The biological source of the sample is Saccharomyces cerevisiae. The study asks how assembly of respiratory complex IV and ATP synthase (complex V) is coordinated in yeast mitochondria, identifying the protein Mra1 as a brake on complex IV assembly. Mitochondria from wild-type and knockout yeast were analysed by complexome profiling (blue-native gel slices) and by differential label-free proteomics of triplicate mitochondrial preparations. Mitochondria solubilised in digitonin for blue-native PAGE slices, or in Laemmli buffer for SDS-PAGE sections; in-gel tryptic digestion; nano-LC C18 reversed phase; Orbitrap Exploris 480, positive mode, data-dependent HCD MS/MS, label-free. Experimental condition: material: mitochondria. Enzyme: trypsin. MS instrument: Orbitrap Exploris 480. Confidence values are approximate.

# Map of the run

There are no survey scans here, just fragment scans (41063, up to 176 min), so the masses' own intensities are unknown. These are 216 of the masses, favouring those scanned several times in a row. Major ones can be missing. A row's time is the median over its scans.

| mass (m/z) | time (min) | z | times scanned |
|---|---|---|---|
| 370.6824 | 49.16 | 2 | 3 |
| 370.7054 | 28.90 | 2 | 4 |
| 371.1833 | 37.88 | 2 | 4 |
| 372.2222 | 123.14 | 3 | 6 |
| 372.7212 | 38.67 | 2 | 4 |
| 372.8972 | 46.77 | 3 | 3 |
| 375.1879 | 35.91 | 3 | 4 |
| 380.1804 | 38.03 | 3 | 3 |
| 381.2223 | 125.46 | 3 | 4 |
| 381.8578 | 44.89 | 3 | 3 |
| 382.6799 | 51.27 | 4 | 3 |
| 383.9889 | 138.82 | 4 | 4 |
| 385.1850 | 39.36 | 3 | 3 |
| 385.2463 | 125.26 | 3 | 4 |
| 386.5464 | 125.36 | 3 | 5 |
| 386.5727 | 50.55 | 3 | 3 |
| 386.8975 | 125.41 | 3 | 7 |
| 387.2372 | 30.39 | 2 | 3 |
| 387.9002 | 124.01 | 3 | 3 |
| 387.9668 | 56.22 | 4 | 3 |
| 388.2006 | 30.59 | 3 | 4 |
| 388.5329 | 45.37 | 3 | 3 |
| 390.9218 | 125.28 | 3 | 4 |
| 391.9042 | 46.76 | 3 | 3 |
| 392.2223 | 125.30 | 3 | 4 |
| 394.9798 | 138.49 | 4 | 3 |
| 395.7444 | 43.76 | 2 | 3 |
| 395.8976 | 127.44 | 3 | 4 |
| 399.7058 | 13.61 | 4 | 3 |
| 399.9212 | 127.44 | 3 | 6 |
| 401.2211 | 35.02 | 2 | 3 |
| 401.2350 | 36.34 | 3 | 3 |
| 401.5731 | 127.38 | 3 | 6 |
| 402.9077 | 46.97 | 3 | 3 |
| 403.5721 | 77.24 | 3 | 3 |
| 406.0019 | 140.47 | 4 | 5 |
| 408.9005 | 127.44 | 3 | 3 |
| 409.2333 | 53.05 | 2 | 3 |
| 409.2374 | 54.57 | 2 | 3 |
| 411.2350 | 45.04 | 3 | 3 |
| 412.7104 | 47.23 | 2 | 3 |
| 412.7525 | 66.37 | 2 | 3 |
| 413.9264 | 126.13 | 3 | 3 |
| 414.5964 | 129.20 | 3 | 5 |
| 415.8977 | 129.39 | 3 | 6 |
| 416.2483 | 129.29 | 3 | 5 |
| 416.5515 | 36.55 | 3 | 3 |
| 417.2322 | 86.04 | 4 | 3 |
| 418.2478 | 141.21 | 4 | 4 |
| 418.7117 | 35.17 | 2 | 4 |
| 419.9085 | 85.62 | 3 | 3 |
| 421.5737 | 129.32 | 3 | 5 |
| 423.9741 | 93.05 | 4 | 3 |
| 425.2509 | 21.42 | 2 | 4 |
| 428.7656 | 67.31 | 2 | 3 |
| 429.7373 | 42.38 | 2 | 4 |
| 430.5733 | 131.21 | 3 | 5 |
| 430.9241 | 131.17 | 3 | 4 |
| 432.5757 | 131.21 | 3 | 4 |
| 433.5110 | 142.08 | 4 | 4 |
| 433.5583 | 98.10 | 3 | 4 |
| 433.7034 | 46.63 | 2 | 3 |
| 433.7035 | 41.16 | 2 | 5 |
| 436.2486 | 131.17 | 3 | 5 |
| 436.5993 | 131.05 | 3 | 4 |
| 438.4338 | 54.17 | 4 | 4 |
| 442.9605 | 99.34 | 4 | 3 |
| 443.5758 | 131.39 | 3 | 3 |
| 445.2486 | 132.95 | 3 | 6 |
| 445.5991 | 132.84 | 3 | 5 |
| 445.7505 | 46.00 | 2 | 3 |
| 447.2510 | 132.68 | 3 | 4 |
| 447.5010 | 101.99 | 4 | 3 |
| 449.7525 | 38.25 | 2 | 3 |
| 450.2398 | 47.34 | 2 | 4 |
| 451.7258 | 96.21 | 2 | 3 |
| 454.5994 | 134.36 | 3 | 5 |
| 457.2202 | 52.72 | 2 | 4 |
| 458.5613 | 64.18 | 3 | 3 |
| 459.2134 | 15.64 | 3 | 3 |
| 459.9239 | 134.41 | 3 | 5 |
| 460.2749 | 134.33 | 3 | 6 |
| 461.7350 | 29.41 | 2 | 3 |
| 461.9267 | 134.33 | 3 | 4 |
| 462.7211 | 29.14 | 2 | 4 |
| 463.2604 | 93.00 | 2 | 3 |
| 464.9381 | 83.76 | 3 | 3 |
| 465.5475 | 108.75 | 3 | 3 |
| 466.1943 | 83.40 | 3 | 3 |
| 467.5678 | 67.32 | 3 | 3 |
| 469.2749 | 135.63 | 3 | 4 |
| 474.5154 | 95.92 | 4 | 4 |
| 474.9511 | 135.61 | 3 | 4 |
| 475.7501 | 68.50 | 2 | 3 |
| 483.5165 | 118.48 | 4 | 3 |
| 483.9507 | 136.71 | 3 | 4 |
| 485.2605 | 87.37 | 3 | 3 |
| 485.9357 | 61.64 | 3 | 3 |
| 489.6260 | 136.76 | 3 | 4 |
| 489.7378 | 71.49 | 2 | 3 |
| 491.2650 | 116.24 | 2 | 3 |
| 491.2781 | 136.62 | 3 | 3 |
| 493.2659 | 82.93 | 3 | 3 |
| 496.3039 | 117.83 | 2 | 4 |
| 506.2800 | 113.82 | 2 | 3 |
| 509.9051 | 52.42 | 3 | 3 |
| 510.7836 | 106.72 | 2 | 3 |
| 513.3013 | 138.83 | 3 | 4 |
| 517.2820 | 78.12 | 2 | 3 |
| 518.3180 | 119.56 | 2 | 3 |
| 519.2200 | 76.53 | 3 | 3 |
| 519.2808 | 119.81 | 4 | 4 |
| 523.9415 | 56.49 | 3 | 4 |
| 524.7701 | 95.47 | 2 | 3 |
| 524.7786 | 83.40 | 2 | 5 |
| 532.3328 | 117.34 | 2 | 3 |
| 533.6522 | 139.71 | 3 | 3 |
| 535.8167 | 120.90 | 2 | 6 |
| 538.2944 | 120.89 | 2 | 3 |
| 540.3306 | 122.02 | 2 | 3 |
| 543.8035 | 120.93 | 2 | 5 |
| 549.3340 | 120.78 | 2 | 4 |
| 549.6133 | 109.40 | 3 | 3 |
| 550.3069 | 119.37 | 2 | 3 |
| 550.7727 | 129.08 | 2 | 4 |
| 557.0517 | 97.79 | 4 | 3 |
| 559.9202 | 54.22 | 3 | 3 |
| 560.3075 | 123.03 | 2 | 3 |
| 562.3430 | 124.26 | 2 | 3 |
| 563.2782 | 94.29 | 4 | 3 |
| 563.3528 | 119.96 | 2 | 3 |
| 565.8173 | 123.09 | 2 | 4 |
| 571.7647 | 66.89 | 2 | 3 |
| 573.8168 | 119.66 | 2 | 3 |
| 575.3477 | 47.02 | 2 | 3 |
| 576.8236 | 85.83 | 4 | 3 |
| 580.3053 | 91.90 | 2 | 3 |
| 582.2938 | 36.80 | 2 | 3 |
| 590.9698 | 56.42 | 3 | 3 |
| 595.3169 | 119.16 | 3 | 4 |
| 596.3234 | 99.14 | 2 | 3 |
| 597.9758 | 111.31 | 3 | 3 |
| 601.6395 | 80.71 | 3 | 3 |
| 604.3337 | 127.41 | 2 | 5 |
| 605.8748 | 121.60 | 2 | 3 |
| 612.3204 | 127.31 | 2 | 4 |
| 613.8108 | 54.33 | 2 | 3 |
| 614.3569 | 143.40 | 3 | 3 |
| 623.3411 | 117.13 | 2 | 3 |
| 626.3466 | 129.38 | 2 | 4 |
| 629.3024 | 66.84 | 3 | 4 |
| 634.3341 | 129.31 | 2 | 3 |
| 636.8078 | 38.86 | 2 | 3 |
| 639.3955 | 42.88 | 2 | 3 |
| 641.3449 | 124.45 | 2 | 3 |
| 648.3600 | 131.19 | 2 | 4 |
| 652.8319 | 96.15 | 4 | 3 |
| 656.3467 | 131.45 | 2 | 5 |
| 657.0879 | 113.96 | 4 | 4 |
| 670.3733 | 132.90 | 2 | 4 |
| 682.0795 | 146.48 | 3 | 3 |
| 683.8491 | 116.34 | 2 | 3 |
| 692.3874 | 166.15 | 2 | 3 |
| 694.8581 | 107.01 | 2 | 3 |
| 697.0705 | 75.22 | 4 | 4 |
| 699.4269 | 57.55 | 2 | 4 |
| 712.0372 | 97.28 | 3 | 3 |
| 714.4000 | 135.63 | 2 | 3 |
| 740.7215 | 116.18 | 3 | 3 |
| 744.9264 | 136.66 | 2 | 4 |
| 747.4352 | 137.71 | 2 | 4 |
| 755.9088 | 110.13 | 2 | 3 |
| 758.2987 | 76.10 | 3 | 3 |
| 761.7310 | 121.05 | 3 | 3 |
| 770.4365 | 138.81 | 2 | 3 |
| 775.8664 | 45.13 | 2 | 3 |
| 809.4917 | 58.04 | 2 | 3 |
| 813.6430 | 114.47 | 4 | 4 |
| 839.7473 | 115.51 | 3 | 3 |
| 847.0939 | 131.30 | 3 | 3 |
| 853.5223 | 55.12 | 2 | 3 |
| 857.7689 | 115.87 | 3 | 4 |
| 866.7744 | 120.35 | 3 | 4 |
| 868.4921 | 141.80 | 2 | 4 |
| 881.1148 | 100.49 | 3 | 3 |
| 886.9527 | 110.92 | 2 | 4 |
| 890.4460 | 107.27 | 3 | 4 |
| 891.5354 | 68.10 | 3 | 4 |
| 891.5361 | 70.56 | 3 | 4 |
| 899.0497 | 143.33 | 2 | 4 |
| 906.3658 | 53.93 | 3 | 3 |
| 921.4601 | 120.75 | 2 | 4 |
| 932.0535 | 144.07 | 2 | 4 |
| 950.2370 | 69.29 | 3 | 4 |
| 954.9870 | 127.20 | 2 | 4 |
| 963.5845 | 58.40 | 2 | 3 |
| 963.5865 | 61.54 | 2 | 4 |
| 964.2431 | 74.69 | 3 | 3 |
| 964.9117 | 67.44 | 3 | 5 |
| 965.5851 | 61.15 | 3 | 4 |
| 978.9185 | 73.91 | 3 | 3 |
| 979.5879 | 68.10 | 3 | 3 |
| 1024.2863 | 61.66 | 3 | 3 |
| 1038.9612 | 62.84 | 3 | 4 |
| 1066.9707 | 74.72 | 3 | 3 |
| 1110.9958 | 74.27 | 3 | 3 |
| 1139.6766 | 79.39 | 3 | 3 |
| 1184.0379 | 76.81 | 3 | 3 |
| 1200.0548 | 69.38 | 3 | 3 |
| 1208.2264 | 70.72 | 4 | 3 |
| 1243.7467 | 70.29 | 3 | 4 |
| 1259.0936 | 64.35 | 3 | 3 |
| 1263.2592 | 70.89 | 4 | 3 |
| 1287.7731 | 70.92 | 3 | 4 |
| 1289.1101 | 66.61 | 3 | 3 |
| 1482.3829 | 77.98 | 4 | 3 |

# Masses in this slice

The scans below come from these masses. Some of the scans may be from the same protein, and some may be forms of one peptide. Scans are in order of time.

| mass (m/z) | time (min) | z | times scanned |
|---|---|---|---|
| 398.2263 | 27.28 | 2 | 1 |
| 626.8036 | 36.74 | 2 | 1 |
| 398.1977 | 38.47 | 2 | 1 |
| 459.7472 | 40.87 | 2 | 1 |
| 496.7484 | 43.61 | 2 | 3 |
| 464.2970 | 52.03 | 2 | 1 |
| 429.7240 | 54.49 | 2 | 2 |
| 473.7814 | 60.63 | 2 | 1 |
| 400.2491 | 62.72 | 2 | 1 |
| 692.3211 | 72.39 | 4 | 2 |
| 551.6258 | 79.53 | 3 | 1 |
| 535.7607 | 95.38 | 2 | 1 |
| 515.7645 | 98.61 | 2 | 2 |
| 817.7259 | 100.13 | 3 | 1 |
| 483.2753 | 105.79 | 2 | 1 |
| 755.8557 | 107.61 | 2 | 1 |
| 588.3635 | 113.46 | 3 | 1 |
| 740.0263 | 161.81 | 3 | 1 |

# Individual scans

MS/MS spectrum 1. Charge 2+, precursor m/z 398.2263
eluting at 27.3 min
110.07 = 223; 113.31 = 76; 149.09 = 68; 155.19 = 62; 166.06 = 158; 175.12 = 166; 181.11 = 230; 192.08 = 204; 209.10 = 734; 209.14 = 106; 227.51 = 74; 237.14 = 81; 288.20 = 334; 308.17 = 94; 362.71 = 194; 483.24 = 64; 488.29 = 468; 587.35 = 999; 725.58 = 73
Suggested sequence: AHVAEIR
Chance of being right: 99%
Alternative assignments: n/a
Fragment ions: 110.07 -> immonium H, 175.12 -> y1, 181.11 -> a2, 209.10 -> b2, 209.14 -> internal HV-28, 237.14 -> internal HV, 288.20 -> y2, 308.17 -> b3, 362.71 -> y6^2+, 488.29 -> y4, 587.35 -> y5

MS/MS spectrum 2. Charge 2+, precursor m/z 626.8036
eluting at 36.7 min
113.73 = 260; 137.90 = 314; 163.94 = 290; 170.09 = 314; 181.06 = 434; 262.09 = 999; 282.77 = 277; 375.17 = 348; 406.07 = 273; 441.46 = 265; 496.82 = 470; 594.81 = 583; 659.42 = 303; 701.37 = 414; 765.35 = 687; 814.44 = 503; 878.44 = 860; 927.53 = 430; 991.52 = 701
Suggested sequence: NM[Oxidation]LLDM[Oxidation]NNKK
Chance of being right: 90%
Alternative assignments: n/a
Fragment ions: 262.09 -> b2, 375.17 -> b3, 594.81 -> prec-64^2+, 765.35 -> y6, 814.44 -> y7-64, 878.44 -> y7, 927.53 -> y8-64, 991.52 -> y8

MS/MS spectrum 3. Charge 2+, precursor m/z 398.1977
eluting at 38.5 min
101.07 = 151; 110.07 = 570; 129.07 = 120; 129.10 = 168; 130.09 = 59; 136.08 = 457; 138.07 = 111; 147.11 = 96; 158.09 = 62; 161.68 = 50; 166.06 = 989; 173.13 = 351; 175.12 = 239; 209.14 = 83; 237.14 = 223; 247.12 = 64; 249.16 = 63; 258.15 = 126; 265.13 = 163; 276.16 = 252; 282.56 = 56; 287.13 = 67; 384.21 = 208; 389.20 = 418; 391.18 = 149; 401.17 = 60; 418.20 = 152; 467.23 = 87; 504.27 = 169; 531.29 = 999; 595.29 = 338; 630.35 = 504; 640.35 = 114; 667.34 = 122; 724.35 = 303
Suggested sequence: AGYIDEK
Chance of being right: 99%
Alternative assignments: n/a
Fragment ions: 101.07 -> a2, 129.07 -> b2, 129.10 -> y1-18, 130.09 -> y1-17, 136.08 -> immonium Y, 147.11 -> y1, 258.15 -> y2-18, 276.16 -> y2, 391.18 -> y3, 504.27 -> y4, 667.34 -> y5, 724.35 -> y6

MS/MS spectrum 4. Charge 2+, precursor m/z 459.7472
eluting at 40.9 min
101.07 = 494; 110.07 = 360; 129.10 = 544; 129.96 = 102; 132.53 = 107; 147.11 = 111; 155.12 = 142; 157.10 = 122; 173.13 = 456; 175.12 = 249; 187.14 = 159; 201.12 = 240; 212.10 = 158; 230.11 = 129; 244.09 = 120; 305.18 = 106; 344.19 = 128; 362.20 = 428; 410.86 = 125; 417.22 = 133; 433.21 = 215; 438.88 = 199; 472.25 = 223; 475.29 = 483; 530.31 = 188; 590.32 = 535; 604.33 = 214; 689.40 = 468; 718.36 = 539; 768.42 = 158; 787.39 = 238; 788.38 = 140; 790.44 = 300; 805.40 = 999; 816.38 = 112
Suggested sequence: LSNELGTGK
Chance of being right: 99%
Alternative assignments: n/a
Fragment ions: 129.10 -> y1-18, 147.11 -> y1, 173.13 -> a2, 201.12 -> b2, 244.09 -> internal NE, 305.18 -> y3, 344.19 -> y4-18, 362.20 -> y4, 475.29 -> y5, 604.33 -> y6, 787.39 -> y8-18, 788.38 -> y8-17, 805.40 -> y8

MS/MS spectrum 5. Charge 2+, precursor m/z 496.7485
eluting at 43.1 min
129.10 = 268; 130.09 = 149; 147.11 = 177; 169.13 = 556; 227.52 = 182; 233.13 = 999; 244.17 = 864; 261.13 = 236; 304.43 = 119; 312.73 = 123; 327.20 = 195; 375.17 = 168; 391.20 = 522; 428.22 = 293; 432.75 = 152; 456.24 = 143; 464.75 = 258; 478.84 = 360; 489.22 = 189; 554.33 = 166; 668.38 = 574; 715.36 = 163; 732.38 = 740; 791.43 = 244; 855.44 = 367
Suggested sequence: M[Oxidation]LNNIM[Oxidation]PK
Chance of being right: 99%
Alternative assignments: n/a
Fragment ions: 129.10 -> y1-18, 130.09 -> y1-17, 147.11 -> y1, 233.13 -> a2, 244.17 -> y2, 261.13 -> b2, 327.20 -> y3-64, 375.17 -> b3, 391.20 -> y3, 464.75 -> prec-64^2+, 489.22 -> b4, 554.33 -> y5-64, 668.38 -> y6-64, 715.36 -> y6-17, 732.38 -> y6

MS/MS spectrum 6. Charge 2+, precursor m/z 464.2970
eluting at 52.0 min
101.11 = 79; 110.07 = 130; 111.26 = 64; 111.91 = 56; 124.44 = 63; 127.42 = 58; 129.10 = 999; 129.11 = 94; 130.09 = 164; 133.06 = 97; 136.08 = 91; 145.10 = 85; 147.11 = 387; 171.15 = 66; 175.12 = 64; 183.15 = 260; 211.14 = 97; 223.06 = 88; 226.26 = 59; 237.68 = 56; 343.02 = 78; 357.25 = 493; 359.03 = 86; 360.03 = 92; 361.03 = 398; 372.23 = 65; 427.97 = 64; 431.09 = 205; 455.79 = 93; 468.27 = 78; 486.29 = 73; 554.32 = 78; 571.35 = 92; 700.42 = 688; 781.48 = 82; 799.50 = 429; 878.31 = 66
Suggested sequence: KVTIEPIK
Chance of being right: 99%
Alternative assignments: n/a
Fragment ions: 101.11 -> a1, 129.10 -> y1-18, 130.09 -> y1-17, 147.11 -> y1, 211.14 -> b2-17, 357.25 -> y3, 455.79 -> prec-17^2+, 468.27 -> y4-18, 486.29 -> y4, 554.32 -> b5-17, 571.35 -> b5, 700.42 -> y6, 781.48 -> b7, 799.50 -> y7

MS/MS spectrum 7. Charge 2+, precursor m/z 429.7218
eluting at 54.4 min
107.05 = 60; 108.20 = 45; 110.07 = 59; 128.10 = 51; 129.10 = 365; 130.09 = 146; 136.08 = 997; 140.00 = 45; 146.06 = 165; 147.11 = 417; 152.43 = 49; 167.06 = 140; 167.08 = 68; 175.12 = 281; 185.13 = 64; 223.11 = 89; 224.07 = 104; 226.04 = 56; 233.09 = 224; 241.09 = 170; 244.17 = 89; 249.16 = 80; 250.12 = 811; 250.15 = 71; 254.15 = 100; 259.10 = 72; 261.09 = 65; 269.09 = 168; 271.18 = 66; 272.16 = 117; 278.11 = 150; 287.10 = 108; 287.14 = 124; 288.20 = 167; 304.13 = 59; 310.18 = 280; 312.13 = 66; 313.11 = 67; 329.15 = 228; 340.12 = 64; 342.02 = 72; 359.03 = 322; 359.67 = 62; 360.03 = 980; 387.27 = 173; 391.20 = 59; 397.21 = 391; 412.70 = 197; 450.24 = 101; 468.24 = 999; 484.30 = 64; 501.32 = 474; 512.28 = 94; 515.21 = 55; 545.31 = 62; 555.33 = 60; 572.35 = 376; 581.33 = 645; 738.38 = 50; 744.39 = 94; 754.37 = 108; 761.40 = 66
Suggested sequence: NYIASYK
Chance of being right: 99%
Alternative assignments: n/a
Fragment ions: 129.10 -> y1-18, 130.09 -> y1-17, 136.08 -> immonium Y, 147.11 -> y1, 185.13 -> internal IA, 250.12 -> a2, 254.15 -> internal IAS-18, 261.09 -> b2-17, 272.16 -> internal IAS, 278.11 -> b2, 310.18 -> y2, 391.20 -> b3, 397.21 -> y3, 450.24 -> y4-18, 468.24 -> y4, 581.33 -> y5, 744.39 -> y6

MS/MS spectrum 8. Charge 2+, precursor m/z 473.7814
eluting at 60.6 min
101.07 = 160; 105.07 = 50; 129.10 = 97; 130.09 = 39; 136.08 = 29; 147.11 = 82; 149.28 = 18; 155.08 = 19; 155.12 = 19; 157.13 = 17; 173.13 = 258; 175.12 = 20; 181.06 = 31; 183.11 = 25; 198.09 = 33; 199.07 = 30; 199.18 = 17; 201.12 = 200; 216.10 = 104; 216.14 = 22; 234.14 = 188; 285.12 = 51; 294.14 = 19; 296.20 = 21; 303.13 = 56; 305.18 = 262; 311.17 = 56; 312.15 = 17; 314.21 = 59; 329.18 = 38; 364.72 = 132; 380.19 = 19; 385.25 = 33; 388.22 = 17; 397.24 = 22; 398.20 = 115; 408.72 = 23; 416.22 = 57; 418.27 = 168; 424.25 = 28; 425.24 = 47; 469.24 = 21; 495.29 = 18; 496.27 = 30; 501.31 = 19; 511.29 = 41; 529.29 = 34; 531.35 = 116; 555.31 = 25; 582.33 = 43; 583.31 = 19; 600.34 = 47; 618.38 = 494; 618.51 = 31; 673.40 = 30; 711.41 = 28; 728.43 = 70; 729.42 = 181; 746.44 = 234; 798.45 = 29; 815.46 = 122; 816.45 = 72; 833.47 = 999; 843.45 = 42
Suggested sequence: ISQSLLASK
Chance of being right: 99%
Alternative assignments: n/a
Fragment ions: 101.07 -> immonium Q, 129.10 -> y1-18, 130.09 -> y1-17, 147.11 -> y1, 173.13 -> a2, 183.11 -> b2-18, 198.09 -> internal SQ-18, 201.12 -> b2, 216.10 -> internal SQ, 216.14 -> y2-18, 234.14 -> y2, 285.12 -> internal SQS-18, 296.20 -> internal SLL-18, 303.13 -> internal SQS, 305.18 -> y3, 311.17 -> b3-18, 312.15 -> b3-17, 314.21 -> internal SLL, 329.18 -> b3, 364.72 -> y7-18^2+, 385.25 -> internal SLLA, 388.22 -> a4, 398.20 -> b4-18, 408.72 -> y8-17^2+, 416.22 -> b4, 418.27 -> y4, 511.29 -> b5-18, 529.29 -> b5, 531.35 -> y5, 618.38 -> y6, 728.43 -> y7-18, 729.42 -> y7-17, 746.44 -> y7, 815.46 -> y8-18, 816.45 -> y8-17, 833.47 -> y8

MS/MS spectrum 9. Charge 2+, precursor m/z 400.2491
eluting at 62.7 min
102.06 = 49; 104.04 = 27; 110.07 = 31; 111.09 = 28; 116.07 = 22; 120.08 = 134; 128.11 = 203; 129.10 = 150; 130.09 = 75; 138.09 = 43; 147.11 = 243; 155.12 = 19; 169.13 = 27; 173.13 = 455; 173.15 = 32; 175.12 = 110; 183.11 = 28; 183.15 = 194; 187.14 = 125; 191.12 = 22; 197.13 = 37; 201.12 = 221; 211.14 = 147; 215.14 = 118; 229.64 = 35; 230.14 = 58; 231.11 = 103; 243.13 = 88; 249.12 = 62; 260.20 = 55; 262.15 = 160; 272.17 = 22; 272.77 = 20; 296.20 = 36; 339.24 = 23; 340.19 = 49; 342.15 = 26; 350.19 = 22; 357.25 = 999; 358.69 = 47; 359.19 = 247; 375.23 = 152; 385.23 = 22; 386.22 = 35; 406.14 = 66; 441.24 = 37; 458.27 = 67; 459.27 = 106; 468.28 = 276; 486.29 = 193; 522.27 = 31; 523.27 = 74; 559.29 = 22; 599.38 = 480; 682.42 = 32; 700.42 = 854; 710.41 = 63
Relative to scan 6, this peptide measures about 128.10 Da lighter. Recurring here: that scan's y1, y3, y4 and y6.
Suggested sequence: VTIEPIK
Chance of being right: 99%
Alternative assignments: n/a
Fragment ions: 102.06 -> immonium E, 129.10 -> y1-18, 130.09 -> y1-17, 147.11 -> y1, 173.13 -> a2, 183.11 -> b2-18, 183.15 -> internal PI-28, 187.14 -> internal TI-28, 197.13 -> internal TI-18, 201.12 -> b2, 211.14 -> internal PI, 215.14 -> internal TI, 243.13 -> internal IE, 260.20 -> y2, 296.20 -> b3-18, 339.24 -> y3-18, 340.19 -> internal IEP, 357.25 -> y3, 441.24 -> internal TIEP, 468.28 -> y4-18, 486.29 -> y4, 599.38 -> y5, 682.42 -> y6-18, 700.42 -> y6

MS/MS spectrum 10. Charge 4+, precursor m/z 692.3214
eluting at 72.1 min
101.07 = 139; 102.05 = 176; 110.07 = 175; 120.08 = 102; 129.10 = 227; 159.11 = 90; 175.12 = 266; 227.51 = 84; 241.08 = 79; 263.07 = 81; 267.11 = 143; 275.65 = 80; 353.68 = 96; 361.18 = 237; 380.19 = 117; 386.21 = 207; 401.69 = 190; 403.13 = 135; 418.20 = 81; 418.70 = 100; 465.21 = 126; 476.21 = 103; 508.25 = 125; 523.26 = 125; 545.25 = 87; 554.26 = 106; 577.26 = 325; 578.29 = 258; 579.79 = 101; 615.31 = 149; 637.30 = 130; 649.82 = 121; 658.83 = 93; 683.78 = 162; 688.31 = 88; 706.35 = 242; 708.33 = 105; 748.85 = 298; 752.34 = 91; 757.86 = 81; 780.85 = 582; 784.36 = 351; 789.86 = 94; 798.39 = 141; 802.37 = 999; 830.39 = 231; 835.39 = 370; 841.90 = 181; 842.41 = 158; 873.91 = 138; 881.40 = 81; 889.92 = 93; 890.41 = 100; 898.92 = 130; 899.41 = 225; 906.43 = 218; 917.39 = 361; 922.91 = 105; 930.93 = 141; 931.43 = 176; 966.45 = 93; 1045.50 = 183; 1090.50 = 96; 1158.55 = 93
Suggested sequence: no reliable match

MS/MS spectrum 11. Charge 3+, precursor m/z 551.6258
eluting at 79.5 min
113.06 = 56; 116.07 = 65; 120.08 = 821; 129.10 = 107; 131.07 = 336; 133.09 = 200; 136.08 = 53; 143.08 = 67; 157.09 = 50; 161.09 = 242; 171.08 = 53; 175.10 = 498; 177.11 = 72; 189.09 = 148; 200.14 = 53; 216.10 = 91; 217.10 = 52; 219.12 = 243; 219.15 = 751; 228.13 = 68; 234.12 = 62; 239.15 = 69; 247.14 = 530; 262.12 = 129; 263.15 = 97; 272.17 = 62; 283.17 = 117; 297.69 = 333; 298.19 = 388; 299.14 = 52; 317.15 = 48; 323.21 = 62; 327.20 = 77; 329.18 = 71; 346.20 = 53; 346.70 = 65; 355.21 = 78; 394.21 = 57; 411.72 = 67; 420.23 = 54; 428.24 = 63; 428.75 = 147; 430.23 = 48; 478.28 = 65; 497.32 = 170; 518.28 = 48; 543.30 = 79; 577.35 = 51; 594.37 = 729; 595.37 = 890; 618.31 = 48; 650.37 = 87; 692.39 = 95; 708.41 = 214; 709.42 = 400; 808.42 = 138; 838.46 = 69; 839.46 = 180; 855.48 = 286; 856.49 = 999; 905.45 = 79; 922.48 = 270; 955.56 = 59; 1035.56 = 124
Suggested sequence: TSTTNLLNGTFNNKK
Chance of being right: 90%
Alternative assignments: n/a
Fragment ions: 120.08 -> immonium F, 129.10 -> y1-18, 161.09 -> a2, 171.08 -> b2-18, 189.09 -> b2, 518.28 -> y9^2+, 618.31 -> b6, 650.37 -> y5, 808.42 -> y7, 905.45 -> y8-17, 922.48 -> y8, 1035.56 -> y9
Looks chimeric with: FVFNPPKPR/2 at m/z 551.31, with 247.14 -> b2, 272.17 -> y2, 394.21 -> b3, 497.32 -> y4, 594.37 -> y5, 708.41 -> y6, 855.48 -> y7

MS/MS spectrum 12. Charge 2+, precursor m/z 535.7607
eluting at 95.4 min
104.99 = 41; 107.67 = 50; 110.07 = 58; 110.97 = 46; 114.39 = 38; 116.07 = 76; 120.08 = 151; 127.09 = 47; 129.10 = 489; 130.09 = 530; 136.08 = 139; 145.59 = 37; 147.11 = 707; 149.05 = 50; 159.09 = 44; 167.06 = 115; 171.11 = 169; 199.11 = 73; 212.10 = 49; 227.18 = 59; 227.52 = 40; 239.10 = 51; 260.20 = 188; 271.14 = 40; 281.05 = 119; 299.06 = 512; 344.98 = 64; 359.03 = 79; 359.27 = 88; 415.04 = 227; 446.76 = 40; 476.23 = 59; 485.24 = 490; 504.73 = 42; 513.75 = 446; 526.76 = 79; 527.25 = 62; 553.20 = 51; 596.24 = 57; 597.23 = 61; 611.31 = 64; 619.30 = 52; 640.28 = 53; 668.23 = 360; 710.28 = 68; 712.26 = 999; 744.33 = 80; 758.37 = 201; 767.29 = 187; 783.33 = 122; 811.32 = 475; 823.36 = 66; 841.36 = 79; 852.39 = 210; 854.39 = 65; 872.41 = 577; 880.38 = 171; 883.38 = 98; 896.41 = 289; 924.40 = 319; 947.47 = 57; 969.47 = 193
Suggested sequence: TPNFDDVLK, carrying a sodium ion in place of a proton (+21.982 Da) at an undetermined site
Chance of being right: 90%
Alternative assignments: n/a
Fragment ions: 120.08 -> immonium F, 129.10 -> y1-18, 130.09 -> y1-17, 147.11 -> y1, 171.11 -> a2, 199.11 -> b2, 212.10 -> internal PN, 260.20 -> y2, 359.27 -> y3, 476.23 -> y8-18^2+, 485.24 -> y8^2+, 526.76 -> prec-18^2+, 527.25 -> prec-17^2+, 597.23 -> b5, 611.31 -> y5, 712.26 -> b6, 758.37 -> y6, 783.33 -> a7, 811.32 -> b7, 854.39 -> y7-18, 872.41 -> y7, 896.41 -> a8, 924.40 -> b8, 969.47 -> y8

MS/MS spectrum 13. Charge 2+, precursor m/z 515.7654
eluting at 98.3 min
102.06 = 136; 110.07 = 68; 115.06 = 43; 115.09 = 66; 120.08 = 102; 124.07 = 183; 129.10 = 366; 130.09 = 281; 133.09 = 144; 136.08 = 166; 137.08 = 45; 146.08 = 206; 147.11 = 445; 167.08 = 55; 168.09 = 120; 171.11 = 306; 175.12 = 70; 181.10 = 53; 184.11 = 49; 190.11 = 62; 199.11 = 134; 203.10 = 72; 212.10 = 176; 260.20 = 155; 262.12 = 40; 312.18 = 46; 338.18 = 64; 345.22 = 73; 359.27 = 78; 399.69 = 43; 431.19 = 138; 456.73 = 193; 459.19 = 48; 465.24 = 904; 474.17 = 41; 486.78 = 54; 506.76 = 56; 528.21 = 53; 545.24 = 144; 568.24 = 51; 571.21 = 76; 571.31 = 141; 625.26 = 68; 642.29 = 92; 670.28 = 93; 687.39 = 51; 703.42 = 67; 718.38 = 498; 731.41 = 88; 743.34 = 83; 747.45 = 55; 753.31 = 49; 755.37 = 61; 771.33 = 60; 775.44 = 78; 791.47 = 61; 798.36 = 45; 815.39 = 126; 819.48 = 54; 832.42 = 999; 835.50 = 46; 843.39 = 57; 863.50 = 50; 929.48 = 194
Suggested sequence: TPNFD[Dehydrated]DVLK
Chance of being right: 45%
Alternative assignments: TPNFDD[Dehydrated]VLK, probability 40%
Same sequence; the site is what is uncertain.
Fragment ions (best match): 120.08 -> immonium F, 129.10 -> y1-18, 130.09 -> y1-17, 147.11 -> y1, 171.11 -> a2, 181.10 -> b2-18, 184.11 -> internal PN-28, 199.11 -> b2, 212.10 -> internal PN, 260.20 -> y2, 262.12 -> internal NF, 359.27 -> y3, 456.73 -> y8-17^2+, 459.19 -> internal FD[Dehydrated]DV, 465.24 -> y8^2+, 506.76 -> prec-18^2+, 571.21 -> internal PNFD[Dehydrated]D, 571.31 -> y5, 670.28 -> internal PNFD[Dehydrated]DV, 718.38 -> y6, 743.34 -> a7, 771.33 -> b7, 815.39 -> y7-17, 832.42 -> y7, 929.48 -> y8

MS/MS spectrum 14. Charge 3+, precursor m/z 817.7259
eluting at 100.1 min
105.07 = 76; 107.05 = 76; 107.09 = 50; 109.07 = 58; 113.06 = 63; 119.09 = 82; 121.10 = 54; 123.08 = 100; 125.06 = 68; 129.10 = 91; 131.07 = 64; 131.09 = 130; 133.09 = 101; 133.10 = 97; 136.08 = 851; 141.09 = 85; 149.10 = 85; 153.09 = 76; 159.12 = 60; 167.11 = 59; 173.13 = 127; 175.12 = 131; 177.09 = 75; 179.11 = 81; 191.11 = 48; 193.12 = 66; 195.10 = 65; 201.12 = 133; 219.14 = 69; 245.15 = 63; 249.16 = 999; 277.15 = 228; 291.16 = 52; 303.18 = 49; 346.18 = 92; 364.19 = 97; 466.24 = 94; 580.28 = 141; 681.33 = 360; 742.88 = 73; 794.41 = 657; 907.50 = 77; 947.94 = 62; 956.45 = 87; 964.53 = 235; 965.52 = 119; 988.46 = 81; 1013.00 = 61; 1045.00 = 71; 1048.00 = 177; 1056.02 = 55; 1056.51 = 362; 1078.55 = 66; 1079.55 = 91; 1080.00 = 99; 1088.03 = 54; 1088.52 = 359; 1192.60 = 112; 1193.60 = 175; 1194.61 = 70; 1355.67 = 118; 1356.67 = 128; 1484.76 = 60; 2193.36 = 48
Suggested sequence: YISLNDM[Oxidation]DKYNNGILTNYQR
Chance of being right: 99%
Alternative assignments: n/a
Fragment ions: 136.08 -> immonium Y, 173.13 -> internal IS-28, 175.12 -> y1, 201.12 -> internal IS, 249.16 -> a2, 277.15 -> b2, 303.18 -> y2, 346.18 -> b3-18, 364.19 -> b3, 466.24 -> y3, 580.28 -> y4, 681.33 -> y5, 794.41 -> y6, 907.50 -> y7, 964.53 -> y8, 1056.02 -> y18-64^2+, 1078.55 -> y9, 1088.03 -> y18^2+, 1192.60 -> y10, 1355.67 -> y11, 1356.67 -> y11 isotope

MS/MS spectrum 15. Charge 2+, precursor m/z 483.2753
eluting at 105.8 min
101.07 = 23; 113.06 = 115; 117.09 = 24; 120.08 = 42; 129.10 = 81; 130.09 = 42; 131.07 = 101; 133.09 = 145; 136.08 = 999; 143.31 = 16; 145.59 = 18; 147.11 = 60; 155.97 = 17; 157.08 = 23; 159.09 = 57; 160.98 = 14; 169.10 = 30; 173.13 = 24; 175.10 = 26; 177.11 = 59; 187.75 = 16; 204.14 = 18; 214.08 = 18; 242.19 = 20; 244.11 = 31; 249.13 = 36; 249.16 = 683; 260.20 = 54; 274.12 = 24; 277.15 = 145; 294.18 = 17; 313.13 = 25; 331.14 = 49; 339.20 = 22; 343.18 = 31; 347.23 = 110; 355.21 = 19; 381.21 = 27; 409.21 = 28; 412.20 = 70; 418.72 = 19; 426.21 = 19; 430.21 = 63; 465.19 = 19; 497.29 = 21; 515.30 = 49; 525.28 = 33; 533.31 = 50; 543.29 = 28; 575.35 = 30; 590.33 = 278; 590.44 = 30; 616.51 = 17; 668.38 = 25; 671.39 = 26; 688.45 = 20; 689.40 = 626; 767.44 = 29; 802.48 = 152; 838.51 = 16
Suggested sequence: YLVGWSIK
Chance of being right: 99%
Alternative assignments: n/a
Fragment ions: 129.10 -> y1-18, 130.09 -> y1-17, 136.08 -> immonium Y, 147.11 -> y1, 159.09 -> immonium W, 242.19 -> y2-18, 244.11 -> internal GW, 249.16 -> a2, 260.20 -> y2, 274.12 -> internal WS, 277.15 -> b2, 313.13 -> internal GWS-18, 331.14 -> internal GWS, 343.18 -> internal VGW, 347.23 -> y3, 430.21 -> internal VGWS, 515.30 -> y4-18, 533.31 -> y4, 590.33 -> y5, 671.39 -> y6-18, 689.40 -> y6, 802.48 -> y7

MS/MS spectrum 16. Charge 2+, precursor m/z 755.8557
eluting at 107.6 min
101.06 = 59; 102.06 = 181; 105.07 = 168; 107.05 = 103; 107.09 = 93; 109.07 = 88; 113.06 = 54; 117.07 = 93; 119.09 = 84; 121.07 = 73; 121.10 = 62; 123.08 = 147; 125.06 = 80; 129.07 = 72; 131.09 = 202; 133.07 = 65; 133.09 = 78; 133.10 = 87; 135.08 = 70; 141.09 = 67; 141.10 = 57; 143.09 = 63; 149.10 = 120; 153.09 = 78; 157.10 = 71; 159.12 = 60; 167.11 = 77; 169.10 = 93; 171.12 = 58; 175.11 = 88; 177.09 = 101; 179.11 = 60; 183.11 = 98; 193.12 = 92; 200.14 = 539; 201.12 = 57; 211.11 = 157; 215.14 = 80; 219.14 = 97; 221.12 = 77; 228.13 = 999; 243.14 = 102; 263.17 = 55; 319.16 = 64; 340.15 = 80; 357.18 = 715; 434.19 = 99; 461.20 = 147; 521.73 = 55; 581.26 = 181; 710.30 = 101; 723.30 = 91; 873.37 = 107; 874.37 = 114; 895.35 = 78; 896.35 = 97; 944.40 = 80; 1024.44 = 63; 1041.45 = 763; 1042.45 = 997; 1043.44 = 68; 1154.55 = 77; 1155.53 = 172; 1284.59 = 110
Suggested sequence: NLEIPAYEFDGDK
Chance of being right: 99%
Alternative assignments: n/a
Fragment ions: 102.06 -> immonium E, 141.10 -> internal PA-28, 169.10 -> internal PA, 200.14 -> a2, 211.11 -> b2-17, 215.14 -> internal LE-28, 228.13 -> b2, 243.14 -> internal LE, 319.16 -> y3, 340.15 -> b3-17, 357.18 -> b3, 434.19 -> y4, 461.20 -> internal PAYE, 581.26 -> y5, 710.30 -> y6, 723.30 -> internal PAYEFD, 873.37 -> y7, 874.37 -> y7 isotope, 944.40 -> y8, 1041.45 -> y9, 1042.45 -> y9 isotope, 1154.55 -> y10

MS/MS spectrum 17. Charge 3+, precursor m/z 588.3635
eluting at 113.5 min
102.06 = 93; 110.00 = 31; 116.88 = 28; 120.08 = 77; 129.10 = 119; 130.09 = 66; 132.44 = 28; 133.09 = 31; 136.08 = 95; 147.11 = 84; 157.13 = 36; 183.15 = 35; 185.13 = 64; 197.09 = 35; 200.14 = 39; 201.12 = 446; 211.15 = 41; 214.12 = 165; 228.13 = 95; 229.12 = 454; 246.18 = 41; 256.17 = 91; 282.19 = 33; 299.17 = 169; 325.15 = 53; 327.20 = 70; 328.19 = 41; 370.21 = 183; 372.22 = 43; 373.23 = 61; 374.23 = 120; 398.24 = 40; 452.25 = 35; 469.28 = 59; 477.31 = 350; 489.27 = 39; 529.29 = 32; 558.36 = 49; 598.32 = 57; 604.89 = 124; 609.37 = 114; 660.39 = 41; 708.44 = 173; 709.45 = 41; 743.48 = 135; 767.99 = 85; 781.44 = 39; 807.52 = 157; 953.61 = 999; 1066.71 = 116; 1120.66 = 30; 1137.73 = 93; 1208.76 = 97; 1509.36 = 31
Suggested sequence: VEVNLAAIPLGKNVVVK
Chance of being right: 99%
Alternative assignments: n/a
Fragment ions: 102.06 -> immonium E, 129.10 -> y1-18, 130.09 -> y1-17, 147.11 -> y1, 157.13 -> internal LA-28, 185.13 -> internal LA, 200.14 -> internal NL-28, 201.12 -> a2, 214.12 -> internal VN, 228.13 -> internal NL, 229.12 -> b2, 246.18 -> y2, 256.17 -> internal LAA, 299.17 -> internal NLA, 327.20 -> internal VNL, 328.19 -> b3, 370.21 -> internal NLAA, 398.24 -> internal VNLA, 477.31 -> y9^2+, 558.36 -> y5, 604.89 -> y12^2+, 609.37 -> internal PLGKNV, 660.39 -> b13^2+, 743.48 -> y7, 767.99 -> y15^2+, 953.61 -> y9, 1066.71 -> y10, 1137.73 -> y11, 1208.76 -> y12

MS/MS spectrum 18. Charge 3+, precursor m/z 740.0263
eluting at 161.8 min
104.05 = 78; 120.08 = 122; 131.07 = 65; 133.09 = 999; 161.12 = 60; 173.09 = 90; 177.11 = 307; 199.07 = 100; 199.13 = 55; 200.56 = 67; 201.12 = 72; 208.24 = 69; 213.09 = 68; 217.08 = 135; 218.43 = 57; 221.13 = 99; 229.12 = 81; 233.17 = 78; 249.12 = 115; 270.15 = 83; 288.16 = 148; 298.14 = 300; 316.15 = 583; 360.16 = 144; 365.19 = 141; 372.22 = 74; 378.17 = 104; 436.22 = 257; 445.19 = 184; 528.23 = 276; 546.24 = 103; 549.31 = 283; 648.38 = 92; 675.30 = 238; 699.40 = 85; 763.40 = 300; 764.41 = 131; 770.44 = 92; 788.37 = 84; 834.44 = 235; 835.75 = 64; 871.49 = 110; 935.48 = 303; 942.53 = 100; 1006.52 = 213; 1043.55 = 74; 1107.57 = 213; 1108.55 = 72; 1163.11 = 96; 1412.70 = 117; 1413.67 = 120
Suggested sequence: [Formyl]-STVETFISSMTATADVLAM[Oxidation]AK
Chance of being right: 85%
Alternative assignments: n/a
Fragment ions: 104.05 -> immonium M, 120.08 -> immonium F, 173.09 -> internal TA, 199.07 -> b2-18, 201.12 -> y2-17, 217.08 -> b2, 221.13 -> internal TF-28, 229.12 -> internal VE, 249.12 -> internal TF, 288.16 -> a3, 298.14 -> b3-18, 316.15 -> b3, 365.19 -> y3, 378.17 -> internal ETF, 436.22 -> y4, 445.19 -> b4, 528.23 -> b5-18, 546.24 -> b5, 549.31 -> y5, 648.38 -> y6, 675.30 -> b6-18, 699.40 -> y7-64, 763.40 -> y7, 770.44 -> y8-64, 834.44 -> y8, 871.49 -> y9-64, 935.48 -> y9, 942.53 -> y10-64, 1006.52 -> y10, 1107.57 -> y11

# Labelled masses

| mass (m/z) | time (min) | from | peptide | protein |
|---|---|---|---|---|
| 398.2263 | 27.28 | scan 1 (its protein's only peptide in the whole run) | AHVAEIR | TAZ1 (rests on one peptide) |
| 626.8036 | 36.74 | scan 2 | NM[Oxidation]LLDM[Oxidation]NNKK | VAR1 |
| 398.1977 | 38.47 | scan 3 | AGYIDEK | AI1 |
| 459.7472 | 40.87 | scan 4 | LSNELGTGK | AI1 |
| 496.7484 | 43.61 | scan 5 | M[Oxidation]LNNIM[Oxidation]PK | VAR1 |
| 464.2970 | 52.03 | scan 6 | KVTIEPIK | VAR1 |
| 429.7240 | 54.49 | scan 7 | NYIASYK | AIM10 |
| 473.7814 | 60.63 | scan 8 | ISQSLLASK | RIP1 |
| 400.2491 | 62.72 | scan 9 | VTIEPIK | VAR1 |
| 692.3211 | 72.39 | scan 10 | unknown | - |
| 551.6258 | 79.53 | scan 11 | TSTTNLLNGTFNNKK | VAR1 |
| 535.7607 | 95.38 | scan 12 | TPNFDDVLK, carrying a sodium ion in place of a proton (+21.982 Da) at an undetermined site | RIP1 |
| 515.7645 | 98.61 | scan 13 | TPNFD[Dehydrated]DVLK (site uncertain) | RIP1 |
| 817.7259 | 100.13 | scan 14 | YISLNDM[Oxidation]DKYNNGILTNYQR | VAR1 |
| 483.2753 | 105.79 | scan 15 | YLVGWSIK | VAR1 |
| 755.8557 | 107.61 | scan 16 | NLEIPAYEFDGDK | RIP1 |
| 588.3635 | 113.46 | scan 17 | VEVNLAAIPLGKNVVVK | RIP1 |
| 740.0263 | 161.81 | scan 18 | [Formyl]-STVETFISSMTATADVLAM[Oxidation]AK | RIP1 |

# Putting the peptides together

- Scans 2, 5, 6, 9, 11, 14 and 15: 7 peptides of Small ribosomal subunit protein uS3m (VAR1, P02381). These scans cover residues 40-49, 202-209, 223-250, 323-330 and 342-356 of its 398 residues.
- Scans 3 and 4: 2 peptides of Putative COX1/OXI3 intron 1 protein (AI1, P03875). These scans cover residues 296-304 and 421-427 of its 834 residues.
- Scans 8, 12, 13, 16, 17 and 18: 5 peptides of Cytochrome b-c1 complex subunit Rieske, mitochondrial (RIP1, P08067). These scans cover residues 23-31, 36-44, 73-110 and 199-211 of its 215 residues.